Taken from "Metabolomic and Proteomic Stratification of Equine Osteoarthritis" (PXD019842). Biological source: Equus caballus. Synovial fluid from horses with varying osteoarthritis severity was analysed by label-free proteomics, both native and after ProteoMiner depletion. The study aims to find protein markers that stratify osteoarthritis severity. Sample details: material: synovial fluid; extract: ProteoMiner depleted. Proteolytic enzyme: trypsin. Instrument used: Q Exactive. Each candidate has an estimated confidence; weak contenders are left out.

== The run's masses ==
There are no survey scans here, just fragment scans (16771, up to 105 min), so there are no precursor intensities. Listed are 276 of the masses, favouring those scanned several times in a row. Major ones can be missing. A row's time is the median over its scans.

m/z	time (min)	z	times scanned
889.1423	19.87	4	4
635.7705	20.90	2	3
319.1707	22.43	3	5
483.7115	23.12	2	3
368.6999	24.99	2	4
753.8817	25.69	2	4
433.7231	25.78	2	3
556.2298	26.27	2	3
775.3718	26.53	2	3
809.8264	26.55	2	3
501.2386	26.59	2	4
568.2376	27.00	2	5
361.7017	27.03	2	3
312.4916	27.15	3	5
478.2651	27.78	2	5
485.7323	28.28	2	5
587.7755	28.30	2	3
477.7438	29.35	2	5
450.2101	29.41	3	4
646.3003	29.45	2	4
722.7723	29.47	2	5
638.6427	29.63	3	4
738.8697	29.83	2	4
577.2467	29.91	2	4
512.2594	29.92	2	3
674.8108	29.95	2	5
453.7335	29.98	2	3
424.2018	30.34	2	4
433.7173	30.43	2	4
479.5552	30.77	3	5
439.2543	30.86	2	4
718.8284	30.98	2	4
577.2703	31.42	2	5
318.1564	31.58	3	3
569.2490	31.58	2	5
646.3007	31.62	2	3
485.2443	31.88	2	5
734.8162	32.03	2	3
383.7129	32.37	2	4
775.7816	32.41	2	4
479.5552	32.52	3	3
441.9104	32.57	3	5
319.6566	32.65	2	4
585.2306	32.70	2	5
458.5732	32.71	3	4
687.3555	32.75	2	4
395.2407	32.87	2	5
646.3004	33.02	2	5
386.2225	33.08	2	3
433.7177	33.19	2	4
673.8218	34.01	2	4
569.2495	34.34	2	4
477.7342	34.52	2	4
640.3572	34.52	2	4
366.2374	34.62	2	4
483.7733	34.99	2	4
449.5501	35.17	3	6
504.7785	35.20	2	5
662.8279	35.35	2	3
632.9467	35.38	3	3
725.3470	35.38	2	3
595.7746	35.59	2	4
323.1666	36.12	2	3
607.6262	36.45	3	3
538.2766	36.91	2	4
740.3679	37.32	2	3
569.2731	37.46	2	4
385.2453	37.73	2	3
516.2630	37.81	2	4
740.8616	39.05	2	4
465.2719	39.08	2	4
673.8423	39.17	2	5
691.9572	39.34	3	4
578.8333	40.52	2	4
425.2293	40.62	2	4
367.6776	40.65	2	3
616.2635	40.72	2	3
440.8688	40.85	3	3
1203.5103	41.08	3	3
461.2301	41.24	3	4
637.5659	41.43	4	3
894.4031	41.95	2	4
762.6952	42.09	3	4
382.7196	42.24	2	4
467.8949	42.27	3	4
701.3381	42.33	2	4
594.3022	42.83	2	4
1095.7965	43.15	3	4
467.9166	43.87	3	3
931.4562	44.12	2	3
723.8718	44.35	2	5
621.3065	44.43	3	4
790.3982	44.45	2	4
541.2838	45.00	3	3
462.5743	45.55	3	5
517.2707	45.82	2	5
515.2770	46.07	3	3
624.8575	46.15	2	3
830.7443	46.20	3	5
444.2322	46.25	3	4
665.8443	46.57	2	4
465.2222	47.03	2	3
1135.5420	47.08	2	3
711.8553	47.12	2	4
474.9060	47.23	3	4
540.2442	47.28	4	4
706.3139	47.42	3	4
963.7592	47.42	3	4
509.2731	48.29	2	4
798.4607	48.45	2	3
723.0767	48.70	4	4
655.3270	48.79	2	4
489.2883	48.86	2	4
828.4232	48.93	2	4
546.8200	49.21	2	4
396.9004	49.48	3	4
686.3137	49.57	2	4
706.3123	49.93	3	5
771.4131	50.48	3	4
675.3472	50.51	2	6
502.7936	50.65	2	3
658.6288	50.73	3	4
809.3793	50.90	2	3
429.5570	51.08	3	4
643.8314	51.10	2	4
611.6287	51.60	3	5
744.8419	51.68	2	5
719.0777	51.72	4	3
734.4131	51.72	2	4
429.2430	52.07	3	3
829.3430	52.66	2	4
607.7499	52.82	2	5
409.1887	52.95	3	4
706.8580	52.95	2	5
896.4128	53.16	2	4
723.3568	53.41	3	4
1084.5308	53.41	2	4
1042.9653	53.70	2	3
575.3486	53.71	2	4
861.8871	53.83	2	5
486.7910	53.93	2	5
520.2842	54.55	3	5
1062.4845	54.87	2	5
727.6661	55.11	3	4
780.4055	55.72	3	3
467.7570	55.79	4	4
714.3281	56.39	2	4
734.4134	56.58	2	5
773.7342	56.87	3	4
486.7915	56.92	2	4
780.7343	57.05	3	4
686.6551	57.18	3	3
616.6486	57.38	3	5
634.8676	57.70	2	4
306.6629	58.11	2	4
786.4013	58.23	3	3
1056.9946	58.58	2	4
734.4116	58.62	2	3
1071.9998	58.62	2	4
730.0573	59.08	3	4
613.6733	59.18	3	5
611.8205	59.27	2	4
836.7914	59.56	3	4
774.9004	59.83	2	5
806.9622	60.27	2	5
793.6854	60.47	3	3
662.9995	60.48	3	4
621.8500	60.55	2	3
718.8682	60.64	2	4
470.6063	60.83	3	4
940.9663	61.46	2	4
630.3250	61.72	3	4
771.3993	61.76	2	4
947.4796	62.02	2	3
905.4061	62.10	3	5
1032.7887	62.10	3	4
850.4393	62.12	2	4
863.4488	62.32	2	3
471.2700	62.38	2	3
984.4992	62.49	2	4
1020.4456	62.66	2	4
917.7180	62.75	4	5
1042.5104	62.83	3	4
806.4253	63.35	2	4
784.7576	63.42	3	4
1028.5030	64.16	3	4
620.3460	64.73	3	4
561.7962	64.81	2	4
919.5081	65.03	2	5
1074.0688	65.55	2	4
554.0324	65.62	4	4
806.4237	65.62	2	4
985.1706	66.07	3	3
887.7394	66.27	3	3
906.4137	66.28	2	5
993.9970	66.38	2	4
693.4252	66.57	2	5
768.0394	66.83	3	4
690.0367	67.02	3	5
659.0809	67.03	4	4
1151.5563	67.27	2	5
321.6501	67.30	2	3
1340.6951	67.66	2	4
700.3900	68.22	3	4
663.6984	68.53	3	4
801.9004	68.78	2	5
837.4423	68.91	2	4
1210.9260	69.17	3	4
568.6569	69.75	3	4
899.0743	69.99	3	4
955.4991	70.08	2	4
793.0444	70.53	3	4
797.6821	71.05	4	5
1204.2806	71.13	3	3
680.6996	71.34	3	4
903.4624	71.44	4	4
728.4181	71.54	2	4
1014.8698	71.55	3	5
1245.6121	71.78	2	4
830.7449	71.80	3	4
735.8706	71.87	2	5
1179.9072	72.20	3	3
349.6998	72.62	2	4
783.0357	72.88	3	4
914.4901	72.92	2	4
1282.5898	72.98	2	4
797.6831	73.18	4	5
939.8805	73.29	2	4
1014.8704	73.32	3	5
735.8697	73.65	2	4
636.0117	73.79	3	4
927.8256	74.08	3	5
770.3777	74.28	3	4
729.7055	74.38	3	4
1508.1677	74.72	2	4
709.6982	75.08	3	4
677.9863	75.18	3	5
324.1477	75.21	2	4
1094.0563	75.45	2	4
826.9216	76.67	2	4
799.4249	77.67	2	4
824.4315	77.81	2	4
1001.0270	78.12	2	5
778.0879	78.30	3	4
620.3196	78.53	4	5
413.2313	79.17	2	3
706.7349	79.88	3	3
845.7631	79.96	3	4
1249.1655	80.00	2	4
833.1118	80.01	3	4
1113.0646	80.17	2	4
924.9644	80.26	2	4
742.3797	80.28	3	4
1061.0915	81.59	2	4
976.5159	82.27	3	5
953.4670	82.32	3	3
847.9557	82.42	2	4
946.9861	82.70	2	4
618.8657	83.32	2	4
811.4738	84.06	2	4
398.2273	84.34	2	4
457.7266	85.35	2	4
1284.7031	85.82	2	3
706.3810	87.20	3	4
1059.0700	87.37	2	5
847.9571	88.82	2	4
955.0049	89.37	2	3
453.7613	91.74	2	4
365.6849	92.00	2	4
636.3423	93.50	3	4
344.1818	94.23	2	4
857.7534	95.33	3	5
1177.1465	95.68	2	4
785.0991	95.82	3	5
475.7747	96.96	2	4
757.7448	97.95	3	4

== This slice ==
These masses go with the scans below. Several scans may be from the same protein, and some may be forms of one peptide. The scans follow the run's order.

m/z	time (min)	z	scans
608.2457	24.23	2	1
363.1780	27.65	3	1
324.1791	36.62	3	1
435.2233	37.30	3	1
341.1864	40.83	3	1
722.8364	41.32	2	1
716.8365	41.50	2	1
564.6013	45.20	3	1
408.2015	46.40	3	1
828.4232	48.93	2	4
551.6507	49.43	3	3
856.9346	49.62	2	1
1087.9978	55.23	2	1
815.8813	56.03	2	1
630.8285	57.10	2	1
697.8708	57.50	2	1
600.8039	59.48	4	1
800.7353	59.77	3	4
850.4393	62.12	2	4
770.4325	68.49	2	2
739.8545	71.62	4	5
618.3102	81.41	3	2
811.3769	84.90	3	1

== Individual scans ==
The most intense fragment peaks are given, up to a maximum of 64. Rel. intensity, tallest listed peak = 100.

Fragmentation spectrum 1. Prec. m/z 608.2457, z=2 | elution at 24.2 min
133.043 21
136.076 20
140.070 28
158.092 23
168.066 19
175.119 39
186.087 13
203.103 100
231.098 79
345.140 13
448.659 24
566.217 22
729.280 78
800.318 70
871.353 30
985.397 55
Ions assigned:
175.119	y1
566.217	y4
729.280	y5
800.318	y6
871.353	y7
985.397	y8
231.098	b2
345.140	b3
158.092	y1-NH3
203.103	a2
186.087	NA internal
133.043	immonium C(cam)
136.076	immonium Y
Proposed peptide: TENAAYC[Carbamidomethyl]AC[Carbamidomethyl]R
Estimated confidence: good

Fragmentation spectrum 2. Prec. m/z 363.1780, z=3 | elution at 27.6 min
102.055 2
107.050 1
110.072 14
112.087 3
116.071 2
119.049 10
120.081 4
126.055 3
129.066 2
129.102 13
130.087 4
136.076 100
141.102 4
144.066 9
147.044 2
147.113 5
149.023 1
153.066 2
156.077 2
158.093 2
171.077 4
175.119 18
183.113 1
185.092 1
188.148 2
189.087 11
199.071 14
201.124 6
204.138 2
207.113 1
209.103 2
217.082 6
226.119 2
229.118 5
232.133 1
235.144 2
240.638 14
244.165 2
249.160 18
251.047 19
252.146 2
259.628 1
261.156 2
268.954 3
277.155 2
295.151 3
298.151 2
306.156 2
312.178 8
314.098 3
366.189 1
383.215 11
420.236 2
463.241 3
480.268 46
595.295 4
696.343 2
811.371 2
Ions assigned:
175.119	y1
312.178	y2
383.215	y3
480.268	y4
240.638	y4^2
595.295	y5
298.151	y5^2
696.343	y6
811.371	y7
277.155	b2
158.093	y1-NH3
295.151	y2-NH3
366.189	y3-NH3
463.241	y4-NH3
249.160	a2
189.087	DT-CO internal
199.071	DT-H2O internal
201.124	ID-CO internal
209.103	AH internal
217.082	DT internal
229.118	ID internal
306.156	PAH internal
110.072	immonium H
112.087	immonium R-NH3
136.076	immonium Y
Proposed peptide: YIDTDPAHR
Estimated confidence: firm

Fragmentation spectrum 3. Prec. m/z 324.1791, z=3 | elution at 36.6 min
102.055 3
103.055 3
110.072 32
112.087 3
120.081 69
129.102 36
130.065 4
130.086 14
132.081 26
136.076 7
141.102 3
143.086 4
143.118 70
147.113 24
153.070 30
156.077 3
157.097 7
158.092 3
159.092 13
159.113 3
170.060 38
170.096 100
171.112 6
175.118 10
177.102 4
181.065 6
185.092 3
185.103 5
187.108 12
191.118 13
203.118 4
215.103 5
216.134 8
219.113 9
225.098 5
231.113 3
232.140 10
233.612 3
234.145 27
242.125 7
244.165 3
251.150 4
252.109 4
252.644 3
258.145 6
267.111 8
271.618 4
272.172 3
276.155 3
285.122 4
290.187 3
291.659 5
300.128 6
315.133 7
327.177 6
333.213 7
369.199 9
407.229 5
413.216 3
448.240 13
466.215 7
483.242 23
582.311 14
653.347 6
Ions assigned:
175.118	y1
483.242	y4
242.125	y4^2
582.311	y5
291.659	y5^2
158.092	y1-NH3
466.215	y4-NH3
233.612	y4-NH3^2
110.072	immonium H
112.087	immonium R-NH3
Proposed peptide: KLM[Oxidation]VGHNR
Estimated confidence: fair

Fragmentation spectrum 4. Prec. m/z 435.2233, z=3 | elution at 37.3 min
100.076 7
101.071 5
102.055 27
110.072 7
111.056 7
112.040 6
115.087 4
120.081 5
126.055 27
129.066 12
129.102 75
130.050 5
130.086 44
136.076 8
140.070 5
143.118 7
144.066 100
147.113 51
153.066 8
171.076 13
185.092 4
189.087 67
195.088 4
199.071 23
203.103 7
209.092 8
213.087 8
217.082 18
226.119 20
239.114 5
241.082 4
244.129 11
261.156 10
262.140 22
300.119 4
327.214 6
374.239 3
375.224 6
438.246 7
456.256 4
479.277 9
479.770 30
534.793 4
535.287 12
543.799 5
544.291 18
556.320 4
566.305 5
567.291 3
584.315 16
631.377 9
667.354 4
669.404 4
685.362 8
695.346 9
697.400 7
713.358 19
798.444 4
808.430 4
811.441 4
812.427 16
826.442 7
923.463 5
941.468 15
Ions assigned:
147.113	y1
262.140	y2
375.224	y3
479.770	y8^2
544.291	y9^2
217.082	b2
129.102	y1-H2O
130.086	y1-NH3
244.129	y2-H2O
535.287	y9-H2O^2
199.071	b2-H2O
189.087	a2
327.214	GLR internal
456.256	EGLR internal
101.071	immonium Q
102.055	immonium E
Proposed peptide: DTEGLRQELN[Deamidated]K
Estimated confidence: good
Competing matches: DTEGLRQ[Deamidated]ELNK [speculative]
Positional isomers that this scan does not fully resolve.

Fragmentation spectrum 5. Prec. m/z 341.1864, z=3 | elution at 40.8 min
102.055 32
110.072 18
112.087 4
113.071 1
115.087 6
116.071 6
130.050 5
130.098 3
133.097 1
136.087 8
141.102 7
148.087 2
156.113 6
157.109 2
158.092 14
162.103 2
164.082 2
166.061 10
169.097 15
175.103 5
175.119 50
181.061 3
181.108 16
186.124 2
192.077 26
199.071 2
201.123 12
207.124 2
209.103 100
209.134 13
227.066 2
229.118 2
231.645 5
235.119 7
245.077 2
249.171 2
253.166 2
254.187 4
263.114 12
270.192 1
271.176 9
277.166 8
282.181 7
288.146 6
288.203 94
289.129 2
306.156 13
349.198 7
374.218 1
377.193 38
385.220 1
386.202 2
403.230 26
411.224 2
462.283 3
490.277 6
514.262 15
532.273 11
Ions assigned:
175.119	y1
288.203	y2
403.230	y3
532.273	y4
209.103	b2
306.156	b3
377.193	b4
490.277	b5
157.109	y1-H2O
158.092	y1-NH3
270.192	y2-H2O
271.176	y2-NH3
385.220	y3-H2O
386.202	y3-NH3
514.262	y4-H2O
288.146	b3-H2O
181.108	a2
349.198	a4
462.283	a5
141.102	PA-CO internal
169.097	PA internal
201.123	DL-CO internal
207.124	HP-CO internal
227.066	ED-H2O internal
229.118	DL internal
235.119	HP internal
245.077	ED internal
282.181	PAL internal
411.224	PALE internal
102.055	immonium E
110.072	immonium H
112.087	immonium R-NH3
Proposed peptide: AHPALEDLR
Estimated confidence: firm

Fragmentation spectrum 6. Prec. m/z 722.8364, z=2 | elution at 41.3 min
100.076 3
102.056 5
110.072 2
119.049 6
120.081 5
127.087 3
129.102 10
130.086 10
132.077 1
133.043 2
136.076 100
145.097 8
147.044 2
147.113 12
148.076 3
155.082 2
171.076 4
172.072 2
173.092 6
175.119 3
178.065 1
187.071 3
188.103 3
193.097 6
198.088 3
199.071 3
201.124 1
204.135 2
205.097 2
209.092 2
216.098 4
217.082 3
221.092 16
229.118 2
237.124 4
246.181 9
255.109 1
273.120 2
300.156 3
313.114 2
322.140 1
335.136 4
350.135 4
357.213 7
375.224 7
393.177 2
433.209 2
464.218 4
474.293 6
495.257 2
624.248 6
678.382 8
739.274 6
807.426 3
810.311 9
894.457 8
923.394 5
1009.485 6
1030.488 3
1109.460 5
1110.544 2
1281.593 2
Ions assigned:
147.113	y1
246.181	y2
375.224	y3
474.293	y4
678.382	y6
807.426	y7
894.457	y8
1009.485	y9
1281.593	y12
221.092	b2
335.136	b3
129.102	y1-H2O
130.086	y1-NH3
357.213	y3-H2O
193.097	a2
172.072	GN internal
187.071	EG internal
188.103	NT-CO internal
198.088	NT-H2O internal
199.071	TD-H2O internal
201.124	VE-CO internal
205.097	GF internal
216.098	NT internal
217.082	TD internal
229.118	VE internal
255.109	GNT-H2O internal
273.120	GNT internal
433.209	EGFV internal
102.056	immonium E
120.081	immonium F
136.076	immonium Y
Proposed peptide: YGNTDSEGFVEVK
Estimated confidence: firm

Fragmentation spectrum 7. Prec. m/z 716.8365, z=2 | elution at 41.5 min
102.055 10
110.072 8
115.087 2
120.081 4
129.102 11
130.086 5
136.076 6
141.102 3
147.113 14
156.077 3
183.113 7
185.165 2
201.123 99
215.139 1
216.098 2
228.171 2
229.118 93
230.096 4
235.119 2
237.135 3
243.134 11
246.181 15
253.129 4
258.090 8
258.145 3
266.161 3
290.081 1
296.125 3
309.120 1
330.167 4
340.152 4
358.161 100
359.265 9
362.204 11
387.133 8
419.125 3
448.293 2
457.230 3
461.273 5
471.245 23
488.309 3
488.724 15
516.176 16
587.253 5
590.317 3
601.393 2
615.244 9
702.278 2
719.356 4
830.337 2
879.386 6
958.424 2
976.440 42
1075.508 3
Ions assigned:
147.113	y1
362.204	y3
461.273	y4
590.317	y5
719.356	y6
879.386	y7
976.440	y8
488.724	y8^2
1075.508	y9
229.118	b2
358.161	b3
457.230	b4
129.102	y1-H2O
130.086	y1-NH3
258.145	y2-NH3
958.424	y8-H2O
340.152	b3-H2O
201.123	a2
330.167	a3
215.139	LE-CO internal
216.098	SQ internal
230.096	PC[Carbamidomethyl]-CO internal
243.134	LE internal
258.090	PC[Carbamidomethyl] internal
290.081	C[Carbamidomethyl]E internal
387.133	PC[Carbamidomethyl]E internal
419.125	C[Carbamidomethyl]EE internal
516.176	PC[Carbamidomethyl]EE internal
615.244	PC[Carbamidomethyl]EEV internal
702.278	PC[Carbamidomethyl]EEVS internal
102.055	immonium E
Proposed peptide: N[Deamidated]LEVPC[Carbamidomethyl]EEVSQK
Estimated confidence: firm

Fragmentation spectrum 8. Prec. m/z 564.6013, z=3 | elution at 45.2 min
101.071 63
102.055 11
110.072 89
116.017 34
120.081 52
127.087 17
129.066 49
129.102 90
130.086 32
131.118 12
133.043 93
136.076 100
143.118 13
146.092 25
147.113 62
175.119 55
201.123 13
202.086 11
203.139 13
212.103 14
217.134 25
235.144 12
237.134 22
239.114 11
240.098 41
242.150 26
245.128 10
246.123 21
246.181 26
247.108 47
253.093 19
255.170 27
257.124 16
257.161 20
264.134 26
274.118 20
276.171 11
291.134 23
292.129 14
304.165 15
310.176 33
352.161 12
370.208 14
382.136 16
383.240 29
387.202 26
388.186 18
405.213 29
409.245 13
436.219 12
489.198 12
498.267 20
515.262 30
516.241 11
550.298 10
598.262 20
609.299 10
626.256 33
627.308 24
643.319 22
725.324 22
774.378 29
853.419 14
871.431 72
Ions assigned:
147.113	y1
246.181	y2
383.240	y3
498.267	y4
627.308	y5
774.378	y6
871.431	y7
436.219	y7^2
292.129	b2
405.213	b3
129.102	y1-H2O
130.086	y1-NH3
609.299	y5-H2O
853.419	y7-H2O
274.118	b2-H2O
387.202	b3-H2O
388.186	b3-NH3
515.262	b4-H2O
643.319	b5-H2O
101.071	a1
264.134	a2
217.134	PF-CO internal
237.134	HV internal
242.150	LQ internal
245.128	PF internal
253.093	DH internal
257.124	QQ internal
352.161	DHV internal
370.208	LQQ internal
382.136	EDH internal
489.198	PFED internal
626.256	PFEDH internal
725.324	PFEDHV internal
102.055	immonium E
110.072	immonium H
120.081	immonium F
133.043	immonium C(cam)
136.076	immonium Y
Proposed peptide: QYLQQC[Carbamidomethyl]PFEDHVK
Estimated confidence: firm

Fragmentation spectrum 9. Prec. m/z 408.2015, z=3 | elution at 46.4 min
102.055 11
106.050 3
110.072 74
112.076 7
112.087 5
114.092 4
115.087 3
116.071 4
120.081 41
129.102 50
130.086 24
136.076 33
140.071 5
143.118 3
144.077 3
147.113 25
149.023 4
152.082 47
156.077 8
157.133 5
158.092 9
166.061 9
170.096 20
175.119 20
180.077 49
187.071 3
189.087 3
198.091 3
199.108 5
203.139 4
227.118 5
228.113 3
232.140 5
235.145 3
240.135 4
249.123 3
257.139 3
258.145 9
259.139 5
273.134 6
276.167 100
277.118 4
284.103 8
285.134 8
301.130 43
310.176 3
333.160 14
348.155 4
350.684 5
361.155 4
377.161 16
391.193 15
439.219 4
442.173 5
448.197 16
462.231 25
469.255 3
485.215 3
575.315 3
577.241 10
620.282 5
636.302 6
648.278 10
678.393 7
Ions assigned:
175.119	y1
276.167	y2
391.193	y3
462.231	y4
575.315	y5
301.130	b2
448.197	b3
577.241	b4
648.278	b5
158.092	y1-NH3
259.139	y2-NH3
273.134	a2
620.282	a5
187.071	AD internal
249.123	FE-CO internal
257.139	HF-CO internal
277.118	FE internal
285.134	HF internal
348.155	FEA internal
485.215	HFEA internal
102.055	immonium E
110.072	immonium H
112.087	immonium R-NH3
120.081	immonium F
136.076	immonium Y
Proposed peptide: YHFEALADTR
Estimated confidence: firm

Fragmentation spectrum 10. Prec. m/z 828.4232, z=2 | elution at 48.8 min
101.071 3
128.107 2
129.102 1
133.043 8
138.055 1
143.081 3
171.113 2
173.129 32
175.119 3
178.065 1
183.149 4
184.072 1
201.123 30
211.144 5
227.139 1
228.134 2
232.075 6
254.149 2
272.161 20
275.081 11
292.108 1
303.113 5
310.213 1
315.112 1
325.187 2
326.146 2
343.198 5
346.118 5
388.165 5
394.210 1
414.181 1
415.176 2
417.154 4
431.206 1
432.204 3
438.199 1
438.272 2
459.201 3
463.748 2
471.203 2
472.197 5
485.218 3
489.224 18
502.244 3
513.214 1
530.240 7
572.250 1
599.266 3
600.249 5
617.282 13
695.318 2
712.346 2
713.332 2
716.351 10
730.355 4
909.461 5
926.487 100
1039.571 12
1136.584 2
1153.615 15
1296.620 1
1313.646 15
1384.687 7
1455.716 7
Ions assigned:
175.119	y1
432.204	y3
489.224	y4
716.351	y6
926.487	y8
463.748	y8^2
1153.615	y10
1313.646	y11
1384.687	y12
1455.716	y13
201.123	b2
272.161	b3
343.198	b4
730.355	b7
415.176	y3-NH3
472.197	y4-NH3
909.461	y8-NH3
1136.584	y10-NH3
1296.620	y11-NH3
254.149	b3-H2O
325.187	b4-H2O
485.218	b5-H2O
599.266	b6-H2O
600.249	b6-NH3
712.346	b7-H2O
713.332	b7-NH3
173.129	a2
143.081	AA internal
171.113	VA internal
183.149	LP-CO internal
211.144	LP internal
228.134	NL internal
232.075	AC[Carbamidomethyl] internal
275.081	C[Carbamidomethyl]N internal
303.113	AAC[Carbamidomethyl] internal
310.213	PIV internal
315.112	GPC[Carbamidomethyl] internal
346.118	AC[Carbamidomethyl]N internal
388.165	C[Carbamidomethyl]NL internal
417.154	AAC[Carbamidomethyl]N internal
438.272	NLPI internal
459.201	AC[Carbamidomethyl]NL internal
101.071	immonium Q
133.043	immonium C(cam)
Proposed peptide: TVAAC[Carbamidomethyl]NLPIVQGPC[Carbamidomethyl]R
Estimated confidence: firm

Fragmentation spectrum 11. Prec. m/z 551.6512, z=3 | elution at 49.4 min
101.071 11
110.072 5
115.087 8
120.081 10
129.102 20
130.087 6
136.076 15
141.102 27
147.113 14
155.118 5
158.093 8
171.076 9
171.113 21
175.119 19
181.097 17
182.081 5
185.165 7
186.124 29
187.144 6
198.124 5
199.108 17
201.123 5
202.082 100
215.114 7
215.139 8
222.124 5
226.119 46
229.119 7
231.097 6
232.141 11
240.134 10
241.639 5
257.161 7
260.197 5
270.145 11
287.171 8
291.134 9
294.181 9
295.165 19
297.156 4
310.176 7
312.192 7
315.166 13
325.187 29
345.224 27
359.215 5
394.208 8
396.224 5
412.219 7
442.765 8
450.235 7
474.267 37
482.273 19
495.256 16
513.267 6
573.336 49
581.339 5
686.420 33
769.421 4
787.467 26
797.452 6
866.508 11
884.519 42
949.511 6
Ions assigned:
175.119	y1
232.141	y2
345.224	y3
474.267	y4
573.336	y5
287.171	y5^2
686.420	y6
787.467	y7
884.519	y8
442.765	y8^2
186.124	b1
257.161	b2
482.273	b4
241.639	b4^2
581.339	b5
769.421	b7
158.093	y1-NH3
215.114	y2-NH3
866.508	y8-H2O
240.134	b2-NH3
120.081	b2-H2O^2
949.511	b9-H2O
171.113	IG internal
181.097	TP-H2O internal
187.144	TL-CO internal
198.124	PQ-CO internal
199.108	TP internal
201.123	VE-CO internal
215.139	TL internal
226.119	PQ internal
229.119	VE internal
294.181	PTL-H2O internal
297.156	APQ internal
312.192	PTL internal
315.166	QVS internal
325.187	PQV internal
396.224	APQV internal
412.219	PQVS internal
513.267	PQVST internal
101.071	immonium Q
Proposed peptide: [Carbamidomethyl]-KAPQVSTPTLVEIGR
Estimated confidence: good

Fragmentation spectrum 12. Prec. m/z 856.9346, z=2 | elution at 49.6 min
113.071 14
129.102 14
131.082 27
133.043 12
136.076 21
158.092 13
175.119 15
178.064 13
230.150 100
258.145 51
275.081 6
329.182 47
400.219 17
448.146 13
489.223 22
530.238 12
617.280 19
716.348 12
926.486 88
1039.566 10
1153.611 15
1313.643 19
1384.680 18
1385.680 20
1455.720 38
Relative to scan 10, the neutral mass is about 57.02 Da heavier. Shared peaks include that scan's y1, y4, y6, y8, y10, y11, y12 and y13. Shifted by that mass: scan 10's b2 to 258.145, b3 to 329.182, b4 to 400.219.
Ions assigned:
175.119	y1
489.223	y4
617.280	y5
716.348	y6
926.486	y8
1039.566	y9
1153.611	y10
1313.643	y11
1384.680	y12
1455.720	y13
258.145	b2
329.182	b3
400.219	b4
158.092	y1-NH3
131.082	a1
230.150	a2
275.081	C[Carbamidomethyl]N internal
133.043	immonium C(cam)
1385.680	y12 13C
Proposed peptide: [Carbamidomethyl]-TVAAC[Carbamidomethyl]NLPIVQGPC[Carbamidomethyl]R
Estimated confidence: tentative

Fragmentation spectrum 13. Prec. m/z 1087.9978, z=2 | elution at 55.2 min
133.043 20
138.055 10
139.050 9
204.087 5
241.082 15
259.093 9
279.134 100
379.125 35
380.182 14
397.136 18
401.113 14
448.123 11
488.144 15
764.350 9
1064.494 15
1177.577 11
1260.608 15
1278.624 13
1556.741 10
Ions assigned:
279.134	y2
380.182	y3
1556.741	y15
259.093	b2
241.082	b2-H2O
401.113	b3-H2O
488.144	b4-H2O
133.043	immonium C(cam)
Proposed peptide: EEC[Carbamidomethyl]SIPVC[Carbamidomethyl]GGHGVTAQLTPY
Estimated confidence: tentative

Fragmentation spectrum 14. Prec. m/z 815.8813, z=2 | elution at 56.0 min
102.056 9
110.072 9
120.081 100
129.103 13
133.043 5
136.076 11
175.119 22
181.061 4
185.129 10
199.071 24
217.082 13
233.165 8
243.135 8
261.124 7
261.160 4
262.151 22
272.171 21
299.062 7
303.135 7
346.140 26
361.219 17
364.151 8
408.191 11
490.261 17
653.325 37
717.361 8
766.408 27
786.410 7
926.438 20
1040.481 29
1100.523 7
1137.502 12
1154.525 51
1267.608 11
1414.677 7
Ions assigned:
175.119	y1
262.151	y2
361.219	y3
490.261	y4
653.325	y5
766.408	y6
926.438	y7
1040.481	y8
1154.525	y9
1267.608	y10
1414.677	y11
217.082	b2
364.151	b3
1137.502	y9-NH3
199.071	b2-H2O
346.140	b3-H2O
102.056	a1
233.165	FL-CO internal
261.160	FL internal
120.081	immonium F
133.043	immonium C(cam)
136.076	immonium Y
Proposed peptide: ESFLNNC[Carbamidomethyl]IYEVSR
Estimated confidence: firm

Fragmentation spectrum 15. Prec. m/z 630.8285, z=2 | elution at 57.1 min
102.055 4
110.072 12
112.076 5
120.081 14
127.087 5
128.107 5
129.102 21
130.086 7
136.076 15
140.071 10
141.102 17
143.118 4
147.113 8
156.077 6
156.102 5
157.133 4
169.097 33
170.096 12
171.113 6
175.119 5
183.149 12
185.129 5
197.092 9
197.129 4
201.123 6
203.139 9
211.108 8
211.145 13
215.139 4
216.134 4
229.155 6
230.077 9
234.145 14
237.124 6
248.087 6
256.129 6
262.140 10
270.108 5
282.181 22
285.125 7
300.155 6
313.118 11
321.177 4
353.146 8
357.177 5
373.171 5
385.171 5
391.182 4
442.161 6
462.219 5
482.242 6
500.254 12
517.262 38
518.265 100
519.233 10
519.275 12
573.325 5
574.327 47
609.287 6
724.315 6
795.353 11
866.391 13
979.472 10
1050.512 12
Ions assigned:
147.113	y1
262.140	y2
391.182	y3
462.219	y4
609.287	y5
724.315	y6
795.353	y7
866.391	y8
979.472	y9
1050.512	y10
211.145	b2
282.181	b3
129.102	y1-H2O
130.086	y1-NH3
373.171	y3-H2O
183.149	a2
102.055	immonium E
120.081	immonium F
Proposed peptide: LPALAADFAEDK
Estimated confidence: firm

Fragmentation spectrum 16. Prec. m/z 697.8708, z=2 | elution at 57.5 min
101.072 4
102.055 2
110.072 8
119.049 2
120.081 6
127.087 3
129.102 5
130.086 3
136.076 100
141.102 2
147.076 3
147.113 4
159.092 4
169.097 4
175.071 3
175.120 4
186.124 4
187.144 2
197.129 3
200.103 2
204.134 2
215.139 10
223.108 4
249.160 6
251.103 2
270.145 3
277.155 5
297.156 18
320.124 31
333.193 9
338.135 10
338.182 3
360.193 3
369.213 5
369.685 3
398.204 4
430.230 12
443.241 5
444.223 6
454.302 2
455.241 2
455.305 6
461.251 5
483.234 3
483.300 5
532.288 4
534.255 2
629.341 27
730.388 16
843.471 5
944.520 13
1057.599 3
Ions assigned:
147.113	y1
333.193	y2
461.251	y3
532.288	y4
629.341	y5
730.388	y6
843.471	y7
944.520	y8
1057.599	y9
175.071	b2
338.135	b3
129.102	y1-H2O
130.086	y1-NH3
443.241	y3-H2O
444.223	y3-NH3
320.124	b3-H2O
534.255	b5-H2O
147.076	a2
141.102	PA-CO internal
169.097	PA internal
187.144	LT-CO internal
197.129	LT-H2O internal
200.103	AQ internal
215.139	LT internal
223.108	SY-CO internal
249.160	YL-CO internal
251.103	SY internal
270.145	TPA internal
277.155	YL internal
297.156	PAQ internal
398.204	TPAQ internal
483.234	PAQW internal
101.072	immonium Q
136.076	immonium Y
159.092	immonium W
Proposed peptide: SSYLTLTPAQWK
Estimated confidence: firm

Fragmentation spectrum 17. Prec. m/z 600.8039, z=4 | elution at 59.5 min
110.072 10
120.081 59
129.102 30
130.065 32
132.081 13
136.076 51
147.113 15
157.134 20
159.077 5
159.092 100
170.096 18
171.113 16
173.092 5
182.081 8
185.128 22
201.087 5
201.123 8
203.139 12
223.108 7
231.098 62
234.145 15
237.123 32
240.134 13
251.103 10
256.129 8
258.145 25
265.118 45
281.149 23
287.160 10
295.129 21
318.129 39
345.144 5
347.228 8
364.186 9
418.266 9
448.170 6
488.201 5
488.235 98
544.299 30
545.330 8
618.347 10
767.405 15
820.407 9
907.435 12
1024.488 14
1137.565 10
Ions assigned:
147.113	y1
234.145	y2
347.228	y3
418.266	y4
618.347	y6
820.407	y8
907.435	y9
185.128	b2
767.405	b8
1024.488	b10
1137.565	b11
129.102	y1-H2O
201.123	y4-NH3^2
157.134	a2
110.072	immonium H
159.092	immonium W
Proposed peptide: LAVTTHGSPC[Carbamidomethyl]LVWASSDAEALSK
Estimated confidence: firm

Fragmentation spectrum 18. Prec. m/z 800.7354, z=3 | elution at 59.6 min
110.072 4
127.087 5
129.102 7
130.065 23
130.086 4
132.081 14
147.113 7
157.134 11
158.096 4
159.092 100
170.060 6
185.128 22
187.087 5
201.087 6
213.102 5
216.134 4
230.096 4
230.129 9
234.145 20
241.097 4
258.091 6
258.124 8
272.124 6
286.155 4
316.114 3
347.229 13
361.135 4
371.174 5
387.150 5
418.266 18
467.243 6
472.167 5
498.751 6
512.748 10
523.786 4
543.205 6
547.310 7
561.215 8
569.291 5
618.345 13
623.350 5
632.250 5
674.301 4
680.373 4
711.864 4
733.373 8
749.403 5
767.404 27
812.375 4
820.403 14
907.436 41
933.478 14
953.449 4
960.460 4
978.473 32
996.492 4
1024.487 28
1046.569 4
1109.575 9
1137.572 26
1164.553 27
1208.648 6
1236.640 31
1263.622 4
Same neutral mass as scan 17, in a different charge state and at about the same time. Shared peaks include scan 17's b11, y1, y2, y3, y4, y6, y8 and y9.
Ions assigned:
147.113	y1
234.145	y2
347.229	y3
418.266	y4
547.310	y5
618.345	y6
733.373	y7
820.403	y8
907.436	y9
978.473	y10
1164.553	y11
1263.622	y12
185.128	b2
623.350	b6
680.373	b7
767.404	b8
1024.487	b10
512.748	b10^2
1137.572	b11
569.291	b11^2
1236.640	b12
711.864	b13^2
129.102	y1-H2O
130.086	y1-NH3
216.134	y2-H2O
960.460	y10-H2O
157.134	a2
996.492	a10
1109.575	a11
1208.648	a12
201.087	AE internal
230.096	PC[Carbamidomethyl]-CO internal
230.129	WA-CO internal
258.091	PC[Carbamidomethyl] internal
258.124	WA internal
272.124	AEA internal
286.155	VW internal
316.114	DAE internal
361.135	ASSD internal
371.174	PC[Carbamidomethyl]L internal
387.150	DAEA internal
110.072	immonium H
159.092	immonium W
Proposed peptide: LAVTTHGSPC[Carbamidomethyl]LVWASSDAEALSK
Estimated confidence: firm

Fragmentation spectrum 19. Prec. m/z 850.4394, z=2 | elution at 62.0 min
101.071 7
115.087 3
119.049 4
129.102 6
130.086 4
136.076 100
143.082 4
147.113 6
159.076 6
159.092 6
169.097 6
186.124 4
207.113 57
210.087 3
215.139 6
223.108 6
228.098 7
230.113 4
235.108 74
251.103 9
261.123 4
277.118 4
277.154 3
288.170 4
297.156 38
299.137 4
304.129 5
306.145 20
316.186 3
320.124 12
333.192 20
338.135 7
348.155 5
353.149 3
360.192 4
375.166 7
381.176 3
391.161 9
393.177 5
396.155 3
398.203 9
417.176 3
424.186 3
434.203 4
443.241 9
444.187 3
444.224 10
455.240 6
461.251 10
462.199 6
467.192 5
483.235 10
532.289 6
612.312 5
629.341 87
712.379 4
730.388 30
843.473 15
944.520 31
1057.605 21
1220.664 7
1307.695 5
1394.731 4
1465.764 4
Against scan 16, the neutral mass is about 305.14 Da heavier. The peaks in common include that scan's y2, y3, y4, y5, y6, y7, y8 and y9.
Ions assigned:
147.113	y1
333.192	y2
461.251	y3
532.289	y4
629.341	y5
730.388	y6
843.473	y7
944.520	y8
1057.605	y9
1220.664	y10
1307.695	y11
1394.731	y12
1465.764	y13
235.108	b2
306.145	b3
393.177	b4
129.102	y1-H2O
130.086	y1-NH3
443.241	y3-H2O
444.224	y3-NH3
612.312	y5-NH3
712.379	y6-H2O
375.166	b4-H2O
462.199	b5-H2O
207.113	a2
115.087	AA-CO internal
143.082	AA internal
159.076	AS internal
169.097	PA internal
215.139	LT internal
223.108	SY-CO internal
230.113	AAS internal
251.103	SY internal
277.154	YL internal
297.156	PAQ internal
316.186	TLT internal
320.124	SSY-H2O internal
338.135	SSY internal
398.203	TPAQ internal
483.235	PAQW internal
101.071	immonium Q
136.076	immonium Y
159.092	immonium W
Proposed peptide: YAASSYLTLTPAQWK
Estimated confidence: firm

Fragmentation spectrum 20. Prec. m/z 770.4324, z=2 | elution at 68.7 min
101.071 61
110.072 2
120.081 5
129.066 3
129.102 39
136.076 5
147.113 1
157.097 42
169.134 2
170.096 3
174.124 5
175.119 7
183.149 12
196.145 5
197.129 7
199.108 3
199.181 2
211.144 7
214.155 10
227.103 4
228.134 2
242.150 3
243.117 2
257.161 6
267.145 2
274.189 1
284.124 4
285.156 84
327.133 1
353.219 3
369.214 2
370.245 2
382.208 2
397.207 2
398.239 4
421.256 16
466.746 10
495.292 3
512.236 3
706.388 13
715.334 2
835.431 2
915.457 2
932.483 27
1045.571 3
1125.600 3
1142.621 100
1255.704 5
Ions assigned:
175.119	y1
274.189	y2
421.256	y3
706.388	y6
835.431	y7
932.483	y8
466.746	y8^2
1045.571	y9
1142.621	y10
1255.704	y11
157.097	b2
285.156	b3
398.239	b4
495.292	b5
915.457	y8-NH3
1125.600	y10-NH3
267.145	b3-H2O
129.102	a2
257.161	a3
370.245	a4
183.149	IP-CO internal
199.108	PE-CO internal
211.144	IP internal
214.155	QI-CO internal
227.103	PE internal
228.134	VQ internal
242.150	QI internal
284.124	PEG internal
397.207	LPEG internal
512.236	PEGID internal
101.071	immonium Q
120.081	immonium F
Proposed peptide: GVQIPLPEGIDFVR
Estimated confidence: firm

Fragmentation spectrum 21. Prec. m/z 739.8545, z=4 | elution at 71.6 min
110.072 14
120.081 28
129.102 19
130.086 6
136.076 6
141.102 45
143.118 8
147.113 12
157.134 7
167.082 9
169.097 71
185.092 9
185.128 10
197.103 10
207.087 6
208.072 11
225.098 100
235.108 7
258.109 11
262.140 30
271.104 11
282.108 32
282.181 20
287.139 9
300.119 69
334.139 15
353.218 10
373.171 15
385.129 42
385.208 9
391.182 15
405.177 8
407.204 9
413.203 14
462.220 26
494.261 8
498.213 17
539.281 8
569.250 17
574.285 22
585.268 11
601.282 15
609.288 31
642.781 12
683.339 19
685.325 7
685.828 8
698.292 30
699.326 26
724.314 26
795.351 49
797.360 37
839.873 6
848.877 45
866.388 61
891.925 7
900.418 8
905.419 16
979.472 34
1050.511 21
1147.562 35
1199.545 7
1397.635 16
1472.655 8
Against scan 15, the neutral mass is about 1695.75 Da heavier. Shared peaks include that scan's y3, y4, y5, y6, y7, y8, y9 and y10.
Ions assigned:
147.113	y1
262.140	y2
391.182	y3
462.220	y4
609.288	y5
724.314	y6
795.351	y7
866.388	y8
979.472	y9
1050.511	y10
1147.562	y11
574.285	y11^2
225.098	b2
385.129	b3
498.213	b4
569.250	b5
698.292	b6
797.360	b7
585.268	b10^2
642.781	b11^2
1397.635	b12
699.326	b12^2
848.877	b15^2
905.419	b16^2
129.102	y1-H2O
130.086	y1-NH3
373.171	y3-H2O
207.087	b2-H2O
839.873	b15-H2O^2
197.103	a2
141.102	PA-CO internal
157.134	IA-CO internal
167.082	PS-H2O internal
169.097	PA internal
185.092	PS internal
185.128	IA internal
258.109	AAD internal
282.108	PSD-H2O internal
282.181	LPA internal
300.119	PSD internal
334.139	ADF internal
353.218	PALA internal
405.177	AADF internal
413.203	DLPS internal
539.281	PALAAD internal
110.072	immonium H
120.081	immonium F
Proposed peptide: SHC[Carbamidomethyl]IAEVKEDDLPSDLPALAADFAEDK
Estimated confidence: firm

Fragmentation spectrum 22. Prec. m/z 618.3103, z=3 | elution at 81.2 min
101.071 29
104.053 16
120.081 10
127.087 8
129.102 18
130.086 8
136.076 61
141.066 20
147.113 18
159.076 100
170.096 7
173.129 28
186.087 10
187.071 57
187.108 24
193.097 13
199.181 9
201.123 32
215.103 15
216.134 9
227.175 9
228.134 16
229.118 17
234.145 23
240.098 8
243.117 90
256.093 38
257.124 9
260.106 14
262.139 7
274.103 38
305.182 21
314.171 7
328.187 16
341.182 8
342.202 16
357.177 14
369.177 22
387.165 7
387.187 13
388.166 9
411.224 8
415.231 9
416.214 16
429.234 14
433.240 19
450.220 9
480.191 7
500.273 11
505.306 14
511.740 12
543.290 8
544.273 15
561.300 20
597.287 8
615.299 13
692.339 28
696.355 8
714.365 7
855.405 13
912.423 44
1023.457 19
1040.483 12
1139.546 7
Ions assigned:
147.113	y1
234.145	y2
305.182	y3
433.240	y4
561.300	y5
692.339	y6
855.405	y7
912.423	y8
1040.483	y9
1139.546	y10
187.071	b2
274.103	b3
387.187	b4
500.273	b5
615.299	b6
714.365	b7
129.102	y1-H2O
130.086	y1-NH3
216.134	y2-H2O
415.231	y4-H2O
416.214	y4-NH3
543.290	y5-H2O
544.273	y5-NH3
1023.457	y9-NH3
511.740	y9-H2O^2
256.093	b3-H2O
369.177	b4-H2O
597.287	b6-H2O
696.355	b7-H2O
159.076	a2
173.129	SL-CO internal
186.087	QG internal
187.108	DV-CO internal
199.181	LL-CO internal
201.123	SL internal
215.103	DV internal
227.175	LL internal
228.134	VQ internal
229.118	LD internal
257.124	QQ internal
260.106	MQ internal
314.171	DVV internal
328.187	LDV internal
342.202	LLD internal
388.166	MQQ internal
429.234	SLLD internal
480.191	QGYM internal
101.071	immonium Q
104.053	immonium M
136.076	immonium Y
Proposed peptide: DASLLDVVQGYMQQASK
Estimated confidence: firm

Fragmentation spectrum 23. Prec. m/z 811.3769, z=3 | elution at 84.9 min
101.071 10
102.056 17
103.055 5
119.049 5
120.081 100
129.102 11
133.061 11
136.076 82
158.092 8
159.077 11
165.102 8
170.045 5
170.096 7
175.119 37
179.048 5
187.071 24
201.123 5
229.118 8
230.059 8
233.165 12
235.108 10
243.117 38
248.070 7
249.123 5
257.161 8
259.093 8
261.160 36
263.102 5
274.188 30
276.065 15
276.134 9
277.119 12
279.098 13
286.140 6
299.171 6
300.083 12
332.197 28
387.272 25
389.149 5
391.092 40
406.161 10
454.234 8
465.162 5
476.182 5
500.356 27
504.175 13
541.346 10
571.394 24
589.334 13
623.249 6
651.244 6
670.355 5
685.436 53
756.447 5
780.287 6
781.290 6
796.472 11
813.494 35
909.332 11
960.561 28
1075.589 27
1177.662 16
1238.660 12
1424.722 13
Ions assigned:
175.119	y1
274.188	y2
387.272	y3
500.356	y4
571.394	y5
685.436	y6
813.494	y7
960.561	y8
1075.589	y9
1238.660	y10
1424.722	y12
276.065	b2
391.092	b3
504.175	b4
651.244	b5
780.287	b6
909.332	b7
158.092	y1-NH3
257.161	y2-NH3
796.472	y7-NH3
248.070	a2
476.182	a4
623.249	a5
159.077	GE-CO internal
187.071	GE internal
201.123	DL-CO internal
229.118	DL internal
233.165	LF-CO internal
235.108	DF-CO internal
249.123	FE-CO internal
259.093	EE internal
261.160	LF internal
263.102	DF internal
276.134	FQ internal
277.119	FE internal
279.098	YD internal
286.140	EVG internal
299.171	NAL internal
389.149	C[Carbamidomethyl]DL internal
406.161	FEE internal
465.162	GEYD internal
101.071	immonium Q
102.056	immonium E
120.081	immonium F
136.076	immonium Y
Proposed peptide: N[Deamidated]C[Carbamidomethyl]DLFEEVGEYDFQNALIVR
Estimated confidence: firm

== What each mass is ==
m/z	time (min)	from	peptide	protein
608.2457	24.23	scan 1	TENAAYC[Carbamidomethyl]AC[Carbamidomethyl]R	LRP1
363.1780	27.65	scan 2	YIDTDPAHR	GSN
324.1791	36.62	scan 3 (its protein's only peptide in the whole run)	KLM[Oxidation]VGHNR (uncertain)	PHLPP2, if the peptide is right (rests on one peptide)
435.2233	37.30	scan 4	DTEGLRQELN[Deamidated]K (site uncertain)	APOA1
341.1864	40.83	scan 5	AHPALEDLR	APOA1
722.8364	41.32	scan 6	YGNTDSEGFVEVK	CFI
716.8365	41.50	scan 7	N[Deamidated]LEVPC[Carbamidomethyl]EEVSQK	A2M
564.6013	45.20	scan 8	QYLQQC[Carbamidomethyl]PFEDHVK	ALB
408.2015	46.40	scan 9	YHFEALADTR	C8A
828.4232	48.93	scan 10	TVAAC[Carbamidomethyl]NLPIVQGPC[Carbamidomethyl]R	AMBP
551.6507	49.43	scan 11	[Carbamidomethyl]-KAPQVSTPTLVEIGR	ALB
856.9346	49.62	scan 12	[Carbamidomethyl]-TVAAC[Carbamidomethyl]NLPIVQGPC[Carbamidomethyl]R (uncertain)	AMBP, if the peptide is right
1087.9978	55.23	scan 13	EEC[Carbamidomethyl]SIPVC[Carbamidomethyl]GGHGVTAQLTPY (uncertain)	Prothrombin (F7BFJ1), if the peptide is right
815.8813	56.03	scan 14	ESFLNNC[Carbamidomethyl]IYEVSR	AFM
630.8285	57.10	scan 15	LPALAADFAEDK	ALB
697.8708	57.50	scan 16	SSYLTLTPAQWK	IGL
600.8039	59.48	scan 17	LAVTTHGSPC[Carbamidomethyl]LVWASSDAEALSK	Prothrombin (F7BFJ1)
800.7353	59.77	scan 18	LAVTTHGSPC[Carbamidomethyl]LVWASSDAEALSK	Prothrombin (F7BFJ1)
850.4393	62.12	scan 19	YAASSYLTLTPAQWK	IGL
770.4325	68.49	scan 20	GVQIPLPEGIDFVR	PLTP
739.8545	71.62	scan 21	SHC[Carbamidomethyl]IAEVKEDDLPSDLPALAADFAEDK	ALB
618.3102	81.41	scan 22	DASLLDVVQGYMQQASK	APOC3
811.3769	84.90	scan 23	N[Deamidated]C[Carbamidomethyl]DLFEEVGEYDFQNALIVR	ALB

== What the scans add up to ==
- Scans 4 and 5: 2 peptides of Apolipoprotein A-I (APOA1, A0A9L0RR06). These scans cover residues 101-111 and 215-223 of its 251 residues.
- Scans 8, 11, 15, 21 and 23: 5 peptides of Albumin (ALB, P35747). These scans cover residues 53-65, 310-336, 414-433 and 437-451 of its 607 residues.
- Scans 16 and 19: 2 peptides of Immmunoglobulin lambda light chain variable region (IGL, A0A0A1E6L5). These scans cover residues 196-210 of its 225 residues.